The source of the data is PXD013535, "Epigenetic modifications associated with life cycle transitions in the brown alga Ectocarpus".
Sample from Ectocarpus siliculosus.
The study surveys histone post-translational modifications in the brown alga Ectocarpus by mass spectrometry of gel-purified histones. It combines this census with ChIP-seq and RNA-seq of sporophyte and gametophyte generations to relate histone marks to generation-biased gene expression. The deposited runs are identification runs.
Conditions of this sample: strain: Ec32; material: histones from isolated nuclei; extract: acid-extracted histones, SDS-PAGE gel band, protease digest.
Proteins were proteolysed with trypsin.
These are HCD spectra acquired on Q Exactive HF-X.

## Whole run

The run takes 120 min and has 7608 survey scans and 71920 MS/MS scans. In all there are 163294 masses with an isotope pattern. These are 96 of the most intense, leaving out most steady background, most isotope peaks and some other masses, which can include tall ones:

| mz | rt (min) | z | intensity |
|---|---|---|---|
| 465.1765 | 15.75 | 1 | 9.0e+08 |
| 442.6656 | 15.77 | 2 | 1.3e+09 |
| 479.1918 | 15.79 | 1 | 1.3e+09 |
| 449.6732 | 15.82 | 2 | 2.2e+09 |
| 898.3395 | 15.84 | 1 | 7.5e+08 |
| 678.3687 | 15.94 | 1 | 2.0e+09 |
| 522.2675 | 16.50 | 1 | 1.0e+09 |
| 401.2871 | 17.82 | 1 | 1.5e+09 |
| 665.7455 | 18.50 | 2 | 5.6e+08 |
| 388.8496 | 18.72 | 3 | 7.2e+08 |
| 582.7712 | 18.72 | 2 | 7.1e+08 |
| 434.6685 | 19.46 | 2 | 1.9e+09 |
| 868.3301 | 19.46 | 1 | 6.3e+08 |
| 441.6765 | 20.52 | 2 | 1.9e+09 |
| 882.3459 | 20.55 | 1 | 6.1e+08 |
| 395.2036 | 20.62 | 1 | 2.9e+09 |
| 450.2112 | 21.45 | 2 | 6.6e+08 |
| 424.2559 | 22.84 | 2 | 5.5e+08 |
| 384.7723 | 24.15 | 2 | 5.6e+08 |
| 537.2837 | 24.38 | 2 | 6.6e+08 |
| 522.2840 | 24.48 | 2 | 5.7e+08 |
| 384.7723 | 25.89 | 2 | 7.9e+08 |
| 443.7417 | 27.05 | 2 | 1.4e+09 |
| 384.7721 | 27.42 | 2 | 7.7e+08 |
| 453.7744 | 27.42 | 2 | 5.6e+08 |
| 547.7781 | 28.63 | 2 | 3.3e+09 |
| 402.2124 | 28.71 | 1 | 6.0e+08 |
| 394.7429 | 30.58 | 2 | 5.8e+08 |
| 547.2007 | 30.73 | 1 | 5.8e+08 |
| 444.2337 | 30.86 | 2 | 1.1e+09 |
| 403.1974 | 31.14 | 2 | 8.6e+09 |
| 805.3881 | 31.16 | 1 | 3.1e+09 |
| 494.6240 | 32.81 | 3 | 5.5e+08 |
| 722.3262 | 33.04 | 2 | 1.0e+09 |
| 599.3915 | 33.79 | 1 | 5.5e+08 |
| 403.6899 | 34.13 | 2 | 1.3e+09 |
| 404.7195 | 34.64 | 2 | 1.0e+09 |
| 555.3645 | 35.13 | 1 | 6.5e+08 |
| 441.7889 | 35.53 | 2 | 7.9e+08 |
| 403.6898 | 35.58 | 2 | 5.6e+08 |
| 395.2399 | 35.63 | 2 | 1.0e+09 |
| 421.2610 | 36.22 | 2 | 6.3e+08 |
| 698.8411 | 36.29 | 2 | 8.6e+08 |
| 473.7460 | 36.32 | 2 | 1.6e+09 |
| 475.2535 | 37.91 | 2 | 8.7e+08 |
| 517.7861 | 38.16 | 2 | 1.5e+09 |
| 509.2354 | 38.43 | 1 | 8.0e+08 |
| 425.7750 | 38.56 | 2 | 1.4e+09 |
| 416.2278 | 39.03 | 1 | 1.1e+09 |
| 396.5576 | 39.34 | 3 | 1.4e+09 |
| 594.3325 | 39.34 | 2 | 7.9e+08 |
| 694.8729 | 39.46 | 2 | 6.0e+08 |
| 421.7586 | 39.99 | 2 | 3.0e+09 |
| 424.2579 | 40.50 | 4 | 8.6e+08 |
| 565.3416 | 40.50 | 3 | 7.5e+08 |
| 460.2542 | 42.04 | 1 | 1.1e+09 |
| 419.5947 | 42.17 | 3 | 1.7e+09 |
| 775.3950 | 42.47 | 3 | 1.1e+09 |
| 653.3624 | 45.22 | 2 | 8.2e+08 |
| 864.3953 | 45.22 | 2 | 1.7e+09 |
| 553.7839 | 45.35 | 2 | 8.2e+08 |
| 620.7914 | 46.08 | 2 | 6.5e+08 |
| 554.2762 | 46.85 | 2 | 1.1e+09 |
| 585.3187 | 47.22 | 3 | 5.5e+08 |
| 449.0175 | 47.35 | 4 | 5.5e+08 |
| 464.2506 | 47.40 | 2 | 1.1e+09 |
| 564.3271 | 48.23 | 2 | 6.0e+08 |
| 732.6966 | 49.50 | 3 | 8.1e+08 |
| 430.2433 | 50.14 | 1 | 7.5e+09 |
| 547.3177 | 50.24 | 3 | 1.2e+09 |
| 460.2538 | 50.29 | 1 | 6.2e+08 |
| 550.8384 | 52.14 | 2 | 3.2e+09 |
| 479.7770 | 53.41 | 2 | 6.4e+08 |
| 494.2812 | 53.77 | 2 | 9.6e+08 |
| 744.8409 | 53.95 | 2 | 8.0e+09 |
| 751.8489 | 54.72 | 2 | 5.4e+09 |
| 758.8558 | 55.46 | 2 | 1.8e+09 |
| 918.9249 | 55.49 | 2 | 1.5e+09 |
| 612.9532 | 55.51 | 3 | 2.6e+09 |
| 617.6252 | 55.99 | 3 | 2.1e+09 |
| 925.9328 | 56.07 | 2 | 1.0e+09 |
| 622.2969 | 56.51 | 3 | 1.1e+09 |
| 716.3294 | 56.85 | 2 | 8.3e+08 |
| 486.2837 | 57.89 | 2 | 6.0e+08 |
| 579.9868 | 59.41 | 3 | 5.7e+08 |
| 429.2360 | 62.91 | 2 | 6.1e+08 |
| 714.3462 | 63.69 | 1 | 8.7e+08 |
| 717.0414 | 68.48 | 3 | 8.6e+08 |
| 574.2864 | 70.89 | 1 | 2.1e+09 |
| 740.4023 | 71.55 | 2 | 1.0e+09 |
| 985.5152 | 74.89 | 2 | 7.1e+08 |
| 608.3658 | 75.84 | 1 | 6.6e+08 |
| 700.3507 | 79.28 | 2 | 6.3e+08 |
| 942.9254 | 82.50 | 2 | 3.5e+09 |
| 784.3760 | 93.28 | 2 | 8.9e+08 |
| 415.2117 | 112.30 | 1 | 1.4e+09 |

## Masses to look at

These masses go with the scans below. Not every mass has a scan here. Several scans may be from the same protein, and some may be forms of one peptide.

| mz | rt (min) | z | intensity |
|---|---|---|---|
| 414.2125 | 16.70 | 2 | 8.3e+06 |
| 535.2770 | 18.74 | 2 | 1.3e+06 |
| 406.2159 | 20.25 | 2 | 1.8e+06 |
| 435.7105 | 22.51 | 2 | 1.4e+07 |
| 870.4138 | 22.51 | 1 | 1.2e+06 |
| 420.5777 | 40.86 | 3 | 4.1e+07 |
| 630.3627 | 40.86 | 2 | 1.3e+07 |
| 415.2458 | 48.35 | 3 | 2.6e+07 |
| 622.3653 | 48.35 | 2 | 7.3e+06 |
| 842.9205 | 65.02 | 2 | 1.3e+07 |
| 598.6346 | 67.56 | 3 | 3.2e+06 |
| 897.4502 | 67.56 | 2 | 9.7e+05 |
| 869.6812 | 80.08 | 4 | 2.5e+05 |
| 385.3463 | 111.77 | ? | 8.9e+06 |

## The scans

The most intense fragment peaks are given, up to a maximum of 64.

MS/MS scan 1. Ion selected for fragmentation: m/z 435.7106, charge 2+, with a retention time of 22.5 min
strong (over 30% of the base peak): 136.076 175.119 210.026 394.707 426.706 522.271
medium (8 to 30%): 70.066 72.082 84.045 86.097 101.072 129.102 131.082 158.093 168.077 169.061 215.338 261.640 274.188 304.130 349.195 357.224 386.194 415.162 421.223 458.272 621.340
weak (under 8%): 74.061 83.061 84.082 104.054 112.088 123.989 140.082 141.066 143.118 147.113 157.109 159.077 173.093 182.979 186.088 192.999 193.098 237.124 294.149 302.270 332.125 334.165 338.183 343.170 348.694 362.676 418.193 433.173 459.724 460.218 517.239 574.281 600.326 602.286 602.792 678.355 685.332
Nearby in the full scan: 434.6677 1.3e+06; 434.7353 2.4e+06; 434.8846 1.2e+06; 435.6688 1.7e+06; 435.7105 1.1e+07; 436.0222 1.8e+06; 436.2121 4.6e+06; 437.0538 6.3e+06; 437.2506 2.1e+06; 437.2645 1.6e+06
Assignment: QGYTM[+15.9949]VR [0.99]
Assignments: 72.082 [Imm-V] | 74.061 [Imm-T] | 84.045 [Imm-Q-17] | 101.072 [a1] | 104.054 [Imm-M] | 112.088 [Imm-R-17] | 136.076 [Imm-Y] | 157.109 [y1-18] | 158.093 [a2] | 168.077 [b2-18] | 169.061 [b2-17] | 175.119 [y1] | 186.088 [b2] | 261.640 [y4^2] | 274.188 [y2] | 332.125 [b3-17] | 334.165 [y5-18^2] | 343.170 [y5^2] | 357.224 [y3-64] | 362.676 [y6-18^2] | 421.223 [y3] | 426.706 [precursor-18^2] | 433.173 [b4-17] | 458.272 [y4-64] | 522.271 [y4] | 621.340 [y5-64] | 678.355 [y6-64] | 685.332 [y5]

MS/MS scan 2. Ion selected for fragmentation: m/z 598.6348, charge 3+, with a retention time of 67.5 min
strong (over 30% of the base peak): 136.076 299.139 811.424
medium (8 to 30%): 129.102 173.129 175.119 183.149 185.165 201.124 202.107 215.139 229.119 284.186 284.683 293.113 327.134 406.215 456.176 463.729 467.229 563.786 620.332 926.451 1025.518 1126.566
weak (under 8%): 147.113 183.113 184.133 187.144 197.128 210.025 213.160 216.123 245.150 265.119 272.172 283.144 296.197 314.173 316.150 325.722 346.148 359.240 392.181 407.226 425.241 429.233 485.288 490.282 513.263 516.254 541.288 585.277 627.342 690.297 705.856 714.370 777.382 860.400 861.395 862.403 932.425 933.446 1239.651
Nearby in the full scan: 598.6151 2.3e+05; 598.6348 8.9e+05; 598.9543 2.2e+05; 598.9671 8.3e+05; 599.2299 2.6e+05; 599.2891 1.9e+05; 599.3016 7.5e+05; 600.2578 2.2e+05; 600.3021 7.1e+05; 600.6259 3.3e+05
Assignment: YYEVITVDPSHMAIR [0.99]
Assignments: 136.076 [Imm-Y] | 173.129 [internal TV-28] | 175.119 [y1] | 183.113 [internal TV-18] | 185.165 [internal VI-28] | 187.144 [internal IT-28] | 197.128 [internal IT-18] | 201.124 [internal TV] | 213.160 [internal VI] | 215.139 [internal IT] | 229.119 [internal EV] | 265.119 [internal YE-28] | 293.113 [internal YE] | 299.139 [a2] | 314.173 [y5^2] | 316.150 [internal TVD] | 327.134 [b2] | 359.240 [y3] | 392.181 [internal YEV] | 406.215 [y7^2] | 429.233 [internal ITVD] | 456.176 [b3] | 463.729 [y8^2] | 490.282 [y4] | 513.263 [y9^2] | 563.786 [y10^2] | 620.332 [y11^2] | 627.342 [y5] | 714.370 [y6] | 811.424 [y7] | 926.451 [y8] | 1025.518 [y9] | 1126.566 [y10] | 1239.651 [y11]

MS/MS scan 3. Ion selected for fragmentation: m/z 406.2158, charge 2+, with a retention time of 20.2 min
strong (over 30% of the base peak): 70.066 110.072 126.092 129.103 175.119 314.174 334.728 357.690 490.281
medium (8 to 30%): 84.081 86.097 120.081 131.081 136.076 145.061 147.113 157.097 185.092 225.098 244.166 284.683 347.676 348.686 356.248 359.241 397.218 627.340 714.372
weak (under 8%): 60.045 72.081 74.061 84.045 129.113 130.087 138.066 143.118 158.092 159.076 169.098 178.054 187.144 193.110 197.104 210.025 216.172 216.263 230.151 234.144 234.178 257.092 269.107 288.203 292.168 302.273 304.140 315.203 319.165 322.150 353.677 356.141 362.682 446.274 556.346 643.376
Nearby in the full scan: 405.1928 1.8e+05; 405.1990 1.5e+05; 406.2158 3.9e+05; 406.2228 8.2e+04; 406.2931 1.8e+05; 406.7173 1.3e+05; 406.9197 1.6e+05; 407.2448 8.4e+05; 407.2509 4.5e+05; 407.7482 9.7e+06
Against scan 2, the neutral mass is about 982.47 Da lighter. The peaks in common include that scan's y1, y3, y4, y5, y5^2 and y6.
Assignment: PSHMAIR [0.99]
Assignments: 60.045 [Imm-S] | 70.066 [Imm-P] | 86.097 [Imm-L/I] | 110.072 [Imm-H] | 129.113 [Imm-R] | 157.097 [a2] | 158.092 [y1-17] | 175.119 [y1] | 185.092 [b2] | 197.104 [internal SH-28] | 225.098 [internal SH] | 269.107 [internal HM] | 288.203 [y2] | 304.140 [b3-18] | 314.174 [y5^2] | 322.150 [b3] | 348.686 [y6-18^2] | 356.141 [internal SHM] | 357.690 [y6^2] | 359.241 [y3] | 490.281 [y4] | 627.340 [y5] | 714.372 [y6]

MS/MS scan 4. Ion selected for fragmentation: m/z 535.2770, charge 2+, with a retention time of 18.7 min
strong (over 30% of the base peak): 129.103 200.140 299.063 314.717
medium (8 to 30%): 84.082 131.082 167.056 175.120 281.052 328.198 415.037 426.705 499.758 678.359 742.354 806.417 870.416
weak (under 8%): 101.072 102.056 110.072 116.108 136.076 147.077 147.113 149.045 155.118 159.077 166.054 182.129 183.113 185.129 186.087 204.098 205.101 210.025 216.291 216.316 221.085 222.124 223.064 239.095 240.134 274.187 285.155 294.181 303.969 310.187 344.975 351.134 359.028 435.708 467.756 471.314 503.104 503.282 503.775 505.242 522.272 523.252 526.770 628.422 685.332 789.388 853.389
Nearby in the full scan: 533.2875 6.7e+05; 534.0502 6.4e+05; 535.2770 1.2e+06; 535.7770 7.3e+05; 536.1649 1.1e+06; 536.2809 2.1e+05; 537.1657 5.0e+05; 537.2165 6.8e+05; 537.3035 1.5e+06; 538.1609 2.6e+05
Relative to scan 1, the neutral mass is about 199.13 Da heavier. The peaks in common include scan 1's y1, y2, y4 and y5.
Assignment: AKQGYTM[+15.9949]VR [0.99]
Assignments: 84.082 [Imm-K-17] | 101.072 [Imm-Q] | 136.076 [Imm-Y] | 175.120 [y1] | 182.129 [b2-18] | 183.113 [b2-17] | 200.140 [b2] | 274.187 [y2] | 310.187 [b3-18] | 328.198 [b3] | 426.705 [y7-18^2] | 435.708 [y7^2] | 467.756 [y8-64^2] | 499.758 [y8^2] | 505.242 [y4-17] | 522.272 [y4] | 526.770 [precursor-17^2] | 678.359 [y6-64] | 685.332 [y5] | 742.354 [y6] | 806.417 [y7-64] | 853.389 [y7-17] | 870.416 [y7]

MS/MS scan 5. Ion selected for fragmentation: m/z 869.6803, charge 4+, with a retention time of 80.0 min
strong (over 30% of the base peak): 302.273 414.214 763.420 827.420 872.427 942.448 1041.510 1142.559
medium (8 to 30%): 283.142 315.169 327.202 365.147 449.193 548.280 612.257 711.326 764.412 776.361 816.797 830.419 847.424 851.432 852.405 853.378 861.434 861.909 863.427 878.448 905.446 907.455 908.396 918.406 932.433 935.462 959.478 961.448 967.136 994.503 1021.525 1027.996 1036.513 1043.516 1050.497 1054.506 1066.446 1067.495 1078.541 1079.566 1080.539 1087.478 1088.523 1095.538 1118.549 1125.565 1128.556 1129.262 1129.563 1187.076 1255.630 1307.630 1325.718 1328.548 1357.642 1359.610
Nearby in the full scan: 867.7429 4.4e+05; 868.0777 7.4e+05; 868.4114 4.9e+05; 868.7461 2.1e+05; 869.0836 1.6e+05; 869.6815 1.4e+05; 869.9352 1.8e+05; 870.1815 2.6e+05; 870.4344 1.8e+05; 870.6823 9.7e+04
Assignment: VLNSYWVNQDATFKYYEVITVDPSHM[+15.9949]AIR [0.90]
Assignments: 327.202 [b3] | 365.147 [internal NSY] | 414.214 [y7^2] | 763.420 [y7-64] | 827.420 [y7] | 878.448 [y8-64] | 905.446 [y15^2] | 942.448 [y8] | 959.478 [b8-17] | 967.136 [y24^3] | 1041.510 [y9] | 1050.497 [y26^3] | 1088.523 [y27^3] | 1142.559 [y10] | 1255.630 [y11] | 1307.630 [y22^2]

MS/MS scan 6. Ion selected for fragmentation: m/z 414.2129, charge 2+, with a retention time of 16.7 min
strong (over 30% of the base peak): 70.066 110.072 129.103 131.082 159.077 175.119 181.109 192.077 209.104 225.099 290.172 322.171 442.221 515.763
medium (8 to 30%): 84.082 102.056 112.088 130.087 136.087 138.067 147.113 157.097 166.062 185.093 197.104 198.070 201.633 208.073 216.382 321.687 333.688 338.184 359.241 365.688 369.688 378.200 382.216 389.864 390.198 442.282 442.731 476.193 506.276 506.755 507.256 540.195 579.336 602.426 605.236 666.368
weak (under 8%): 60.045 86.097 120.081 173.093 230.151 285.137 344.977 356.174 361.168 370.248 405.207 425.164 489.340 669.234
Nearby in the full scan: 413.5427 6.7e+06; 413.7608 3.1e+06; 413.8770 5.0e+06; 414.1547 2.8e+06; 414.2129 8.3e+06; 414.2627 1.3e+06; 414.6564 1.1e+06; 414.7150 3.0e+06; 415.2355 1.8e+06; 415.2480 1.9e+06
Against scan 3, the neutral mass is about 15.99 Da heavier. Shared peaks include that scan's b2, y1 and y3. Shifted by that mass, divided by the ion's charge: that scan's y4 to 506.276, y5^2 to 322.171, y6^2 to 365.688.
Assignment: PSHM[+15.9949]AIR [0.75]
Assignments: 60.045 [Imm-S] | 70.066 [Imm-P] | 86.097 [Imm-L/I] | 110.072 [Imm-H] | 112.088 [Imm-R-17] | 157.097 [a2] | 175.119 [y1] | 185.093 [b2] | 290.172 [y5-64^2] | 322.171 [y5^2] | 333.688 [y6-64^2] | 359.241 [y3] | 365.688 [y6^2] | 382.216 [precursor-64^2] | 405.207 [precursor-18^2] | 442.282 [y4-64] | 506.276 [y4] | 579.336 [y5-64] | 666.368 [y6-64]

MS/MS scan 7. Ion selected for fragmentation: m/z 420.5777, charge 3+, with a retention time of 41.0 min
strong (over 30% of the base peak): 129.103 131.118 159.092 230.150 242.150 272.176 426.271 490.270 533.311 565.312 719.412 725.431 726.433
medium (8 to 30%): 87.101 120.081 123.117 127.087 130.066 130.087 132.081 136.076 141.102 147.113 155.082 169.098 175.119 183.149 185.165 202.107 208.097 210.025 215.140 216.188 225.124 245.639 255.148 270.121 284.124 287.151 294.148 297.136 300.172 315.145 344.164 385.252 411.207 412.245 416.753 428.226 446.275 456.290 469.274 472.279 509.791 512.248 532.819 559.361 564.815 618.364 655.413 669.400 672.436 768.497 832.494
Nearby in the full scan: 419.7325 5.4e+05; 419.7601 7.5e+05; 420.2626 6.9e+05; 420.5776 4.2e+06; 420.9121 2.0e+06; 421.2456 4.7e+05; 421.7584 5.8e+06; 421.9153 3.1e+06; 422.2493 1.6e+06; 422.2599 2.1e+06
Assignment: IQWITKPVM[+15.9949]K [0.99]
Assignments: 129.103 [y1-18] | 130.087 [y1-17] | 147.113 [y1] | 159.092 [Imm-W] | 225.124 [b2-17] | 230.150 [y2-64] | 242.150 [b2] | 245.639 [y4^2] | 294.148 [y2] | 344.164 [internal PVM[+15.9949]] | 411.207 [b3-17] | 416.753 [y7^2] | 426.271 [y4-64] | 428.226 [b3] | 490.270 [y4] | 509.791 [y8^2] | 564.815 [y9-18^2] | 565.312 [y9-17^2] | 618.364 [y5] | 655.413 [y6-64] | 719.412 [y6] | 768.497 [y7-64] | 832.494 [y7]

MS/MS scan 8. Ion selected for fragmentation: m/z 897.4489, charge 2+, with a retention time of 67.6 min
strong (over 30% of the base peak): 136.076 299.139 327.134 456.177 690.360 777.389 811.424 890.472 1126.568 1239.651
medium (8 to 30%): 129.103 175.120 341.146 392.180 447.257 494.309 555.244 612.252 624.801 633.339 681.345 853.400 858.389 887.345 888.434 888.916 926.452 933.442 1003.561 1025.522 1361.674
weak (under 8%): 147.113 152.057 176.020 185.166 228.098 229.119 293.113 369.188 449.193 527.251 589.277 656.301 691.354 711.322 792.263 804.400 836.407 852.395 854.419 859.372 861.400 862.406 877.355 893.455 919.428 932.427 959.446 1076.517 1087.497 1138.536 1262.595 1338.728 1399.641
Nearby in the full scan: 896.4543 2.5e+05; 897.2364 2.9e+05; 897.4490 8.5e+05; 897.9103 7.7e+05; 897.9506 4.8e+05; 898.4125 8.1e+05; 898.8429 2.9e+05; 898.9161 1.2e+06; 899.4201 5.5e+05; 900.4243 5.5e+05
Same neutral mass as scan 2, at another charge and at about the same time. Shared peaks include scan 2's b2, b3, y1, y7, y8, y9, y10 and y11.
Assignment: YYEVITVDPSHMAIR [0.99]
Assignments: 136.076 [Imm-Y] | 175.120 [y1] | 229.119 [internal EV] | 293.113 [internal YE] | 299.139 [a2] | 327.134 [b2] | 392.180 [internal YEV] | 456.177 [b3] | 527.251 [a4] | 555.244 [b4] | 811.424 [y7] | 926.452 [y8] | 1025.522 [y9] | 1126.568 [y10] | 1239.651 [y11] | 1338.728 [y12]

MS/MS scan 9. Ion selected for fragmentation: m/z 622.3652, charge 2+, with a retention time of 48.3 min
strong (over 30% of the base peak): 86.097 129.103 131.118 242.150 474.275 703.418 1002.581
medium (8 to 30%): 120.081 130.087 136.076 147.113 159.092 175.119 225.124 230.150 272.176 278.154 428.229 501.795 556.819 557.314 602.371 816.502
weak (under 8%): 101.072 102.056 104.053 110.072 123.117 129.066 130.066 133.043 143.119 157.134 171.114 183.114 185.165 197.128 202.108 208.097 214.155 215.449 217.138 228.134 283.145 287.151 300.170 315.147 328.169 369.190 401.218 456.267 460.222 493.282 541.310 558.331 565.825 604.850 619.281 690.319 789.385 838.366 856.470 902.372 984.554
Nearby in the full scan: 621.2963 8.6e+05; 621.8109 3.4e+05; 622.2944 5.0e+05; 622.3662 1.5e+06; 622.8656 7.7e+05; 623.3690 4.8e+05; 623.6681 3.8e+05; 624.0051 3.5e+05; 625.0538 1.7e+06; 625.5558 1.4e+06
Against scan 7, this peptide measures about 16.00 Da lighter. Recurring here: scan 7's b2, b3 and y1. Shifted by that mass: scan 7's y2 to 278.154, y4 to 474.275, y5 to 602.371, y6 to 703.418, y7 to 816.502.
Assignment: IQWITKPVMK [0.99]
Assignments: 86.097 [Imm-L/I] | 101.072 [Imm-Q] | 104.053 [Imm-M] | 129.103 [y1-18] | 130.087 [y1-17] | 147.113 [y1] | 159.092 [Imm-W] | 197.128 [internal PV] | 214.155 [a2] | 225.124 [b2-17] | 230.150 [internal TK] | 242.150 [b2] | 272.176 [internal WI-28] | 278.154 [y2] | 287.151 [internal QW-28] | 300.170 [internal WI] | 315.147 [internal QW] | 328.169 [internal PVM] | 401.218 [internal WIT] | 428.229 [b3] | 456.267 [y4-18] | 474.275 [y4] | 493.282 [y8-17^2] | 501.795 [y8^2] | 541.310 [b4] | 556.819 [y9-18^2] | 557.314 [y9-17^2] | 565.825 [y9^2] | 602.371 [y5] | 703.418 [y6] | 816.502 [y7] | 1002.581 [y8]

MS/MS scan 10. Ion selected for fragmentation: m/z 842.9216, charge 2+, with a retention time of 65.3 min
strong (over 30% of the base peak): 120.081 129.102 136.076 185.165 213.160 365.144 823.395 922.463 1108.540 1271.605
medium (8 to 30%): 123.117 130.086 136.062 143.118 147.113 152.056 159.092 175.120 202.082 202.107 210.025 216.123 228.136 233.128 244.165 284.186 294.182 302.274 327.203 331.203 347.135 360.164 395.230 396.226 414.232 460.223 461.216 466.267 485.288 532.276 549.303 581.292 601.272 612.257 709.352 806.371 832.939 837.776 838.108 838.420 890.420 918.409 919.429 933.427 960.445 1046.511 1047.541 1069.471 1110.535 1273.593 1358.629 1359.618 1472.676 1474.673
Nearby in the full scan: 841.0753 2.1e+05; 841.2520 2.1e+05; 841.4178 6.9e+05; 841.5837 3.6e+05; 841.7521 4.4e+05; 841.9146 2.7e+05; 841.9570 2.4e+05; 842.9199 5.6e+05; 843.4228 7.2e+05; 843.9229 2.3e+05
Assignment: VLNSYWVNQDATFK [0.99]
Assignments: 120.081 [Imm-F] | 129.102 [y1-18] | 130.086 [y1-17] | 136.076 [Imm-Y] | 147.113 [y1] | 159.092 [Imm-W] | 185.165 [a2] | 202.082 [internal NS] | 213.160 [b2] | 228.136 [internal LN] | 294.182 [y2] | 327.203 [b3] | 347.135 [internal NSY-18] | 365.144 [internal NSY] | 395.230 [y3] | 396.226 [b4-18] | 414.232 [b4] | 466.267 [y4] | 581.292 [y5] | 709.352 [y6] | 806.371 [y7-17] | 823.395 [y7] | 922.463 [y8] | 1108.540 [y9] | 1271.605 [y10] | 1273.593 [b11-17] | 1358.629 [y11] | 1472.676 [y12]

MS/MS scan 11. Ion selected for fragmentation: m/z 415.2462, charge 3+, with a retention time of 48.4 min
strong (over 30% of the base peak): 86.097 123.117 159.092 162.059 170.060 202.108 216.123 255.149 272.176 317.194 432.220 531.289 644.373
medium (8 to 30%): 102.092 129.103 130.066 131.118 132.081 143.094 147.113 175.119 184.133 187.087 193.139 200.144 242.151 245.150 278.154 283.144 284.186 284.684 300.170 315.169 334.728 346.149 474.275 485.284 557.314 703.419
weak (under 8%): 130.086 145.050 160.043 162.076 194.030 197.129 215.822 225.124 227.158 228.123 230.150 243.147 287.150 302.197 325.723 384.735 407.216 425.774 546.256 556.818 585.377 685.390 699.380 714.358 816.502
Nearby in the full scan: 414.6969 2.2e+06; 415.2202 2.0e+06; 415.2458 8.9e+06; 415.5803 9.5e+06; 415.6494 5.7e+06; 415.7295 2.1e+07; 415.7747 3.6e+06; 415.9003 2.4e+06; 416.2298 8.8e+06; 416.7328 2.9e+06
The same neutral mass as scan 9, in a different charge state and at about the same time. Shared peaks include scan 9's b2, y1, y2, y4, y6 and y7.
Assignment: IQWITKPVMK [0.99]
Assignments: 86.097 [Imm-L/I] | 129.103 [y1-18] | 130.086 [y1-17] | 147.113 [y1] | 159.092 [Imm-W] | 225.124 [b2-17] | 242.151 [b2] | 278.154 [y2] | 474.275 [y4] | 556.818 [y9-18^2] | 557.314 [y9-17^2] | 703.419 [y6] | 816.502 [y7]
Probable second peptide in the scan: WLVDAAR/2 at m/z 415.73, with 175.119 [y1] | 300.170 [b2] | 317.194 [y3] | 432.220 [y4] | 531.289 [y5] | 644.373 [y6]

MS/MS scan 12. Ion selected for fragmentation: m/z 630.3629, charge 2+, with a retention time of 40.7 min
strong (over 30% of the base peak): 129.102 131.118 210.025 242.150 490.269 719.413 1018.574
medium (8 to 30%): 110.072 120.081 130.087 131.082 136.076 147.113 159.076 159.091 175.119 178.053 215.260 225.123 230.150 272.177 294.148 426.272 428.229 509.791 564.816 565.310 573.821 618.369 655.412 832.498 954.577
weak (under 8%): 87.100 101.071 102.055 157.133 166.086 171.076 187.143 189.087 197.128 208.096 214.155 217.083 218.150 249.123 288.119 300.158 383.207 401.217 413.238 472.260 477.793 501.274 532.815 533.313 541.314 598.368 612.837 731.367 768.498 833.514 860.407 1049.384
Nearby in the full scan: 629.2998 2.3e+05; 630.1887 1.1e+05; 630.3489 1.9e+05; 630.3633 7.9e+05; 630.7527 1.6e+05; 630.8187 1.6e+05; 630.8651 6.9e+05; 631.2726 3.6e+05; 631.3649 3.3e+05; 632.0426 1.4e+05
The same neutral mass as scan 7, at another charge and at about the same time. Shared peaks include that scan's b3, y1, y2, y4, y5, y6, y7 and y8^2.
Assignment: IQWITKPVM[+15.9949]K [0.99]
Assignments: 101.071 [Imm-Q] | 129.102 [y1-18] | 130.087 [y1-17] | 147.113 [y1] | 159.091 [Imm-W] | 197.128 [internal PV] | 214.155 [a2] | 225.123 [b2-17] | 230.150 [y2-64] | 242.150 [b2] | 294.148 [y2] | 383.207 [internal WIT-18] | 401.217 [internal WIT] | 426.272 [y4-64] | 428.229 [b3] | 472.260 [y4-18] | 477.793 [y8-64^2] | 490.269 [y4] | 501.274 [y8-17^2] | 509.791 [y8^2] | 541.314 [b4] | 564.816 [y9-18^2] | 565.310 [y9-17^2] | 573.821 [y9^2] | 618.369 [y5] | 655.412 [y6-64] | 719.413 [y6] | 768.498 [y7-64] | 832.498 [y7] | 954.577 [y8-64] | 1018.574 [y8]

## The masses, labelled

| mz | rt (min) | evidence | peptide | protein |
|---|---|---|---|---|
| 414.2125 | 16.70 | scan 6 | PSHM[+15.9949]AIR (uncertain) | Ribosomal protein L15 (D8LNT0), if the peptide is right |
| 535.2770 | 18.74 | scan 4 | AKQGYTM[+15.9949]VR | Ribosomal protein L15 (D8LNT0) |
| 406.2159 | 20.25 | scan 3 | PSHMAIR | Ribosomal protein L15 (D8LNT0) |
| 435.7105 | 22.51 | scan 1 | QGYTM[+15.9949]VR | Ribosomal protein L15 (D8LNT0) |
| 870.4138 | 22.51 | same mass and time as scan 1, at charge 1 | QGYTM[+15.9949]VR | Ribosomal protein L15 (D8LNT0) |
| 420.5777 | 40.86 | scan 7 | IQWITKPVM[+15.9949]K | Ribosomal protein L15 (D8LNT0) |
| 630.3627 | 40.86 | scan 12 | IQWITKPVM[+15.9949]K | Ribosomal protein L15 (D8LNT0) |
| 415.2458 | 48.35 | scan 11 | IQWITKPVMK | Ribosomal protein L15 (D8LNT0) |
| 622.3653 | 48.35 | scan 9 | IQWITKPVMK | Ribosomal protein L15 (D8LNT0) |
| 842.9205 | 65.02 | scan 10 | VLNSYWVNQDATFK | Ribosomal protein L15 (D8LNT0) |
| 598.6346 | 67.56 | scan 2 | YYEVITVDPSHMAIR | Ribosomal protein L15 (D8LNT0) |
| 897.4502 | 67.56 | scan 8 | YYEVITVDPSHMAIR | Ribosomal protein L15 (D8LNT0) |
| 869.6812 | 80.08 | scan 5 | VLNSYWVNQDATFKYYEVITVDPSHM[+15.9949]AIR | Ribosomal protein L15 (D8LNT0) |
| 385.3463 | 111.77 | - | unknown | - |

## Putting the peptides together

- Scans 1, 2, 3, 4, 5, 7, 8, 9, 10, 11 and 12: 7 peptides of Ribosomal protein L15 (Esi_0005_0174, D8LNT0). These scans cover residues 55-63, 115-143 and 148-157 of its 205 residues. Scan 6 may belong here too.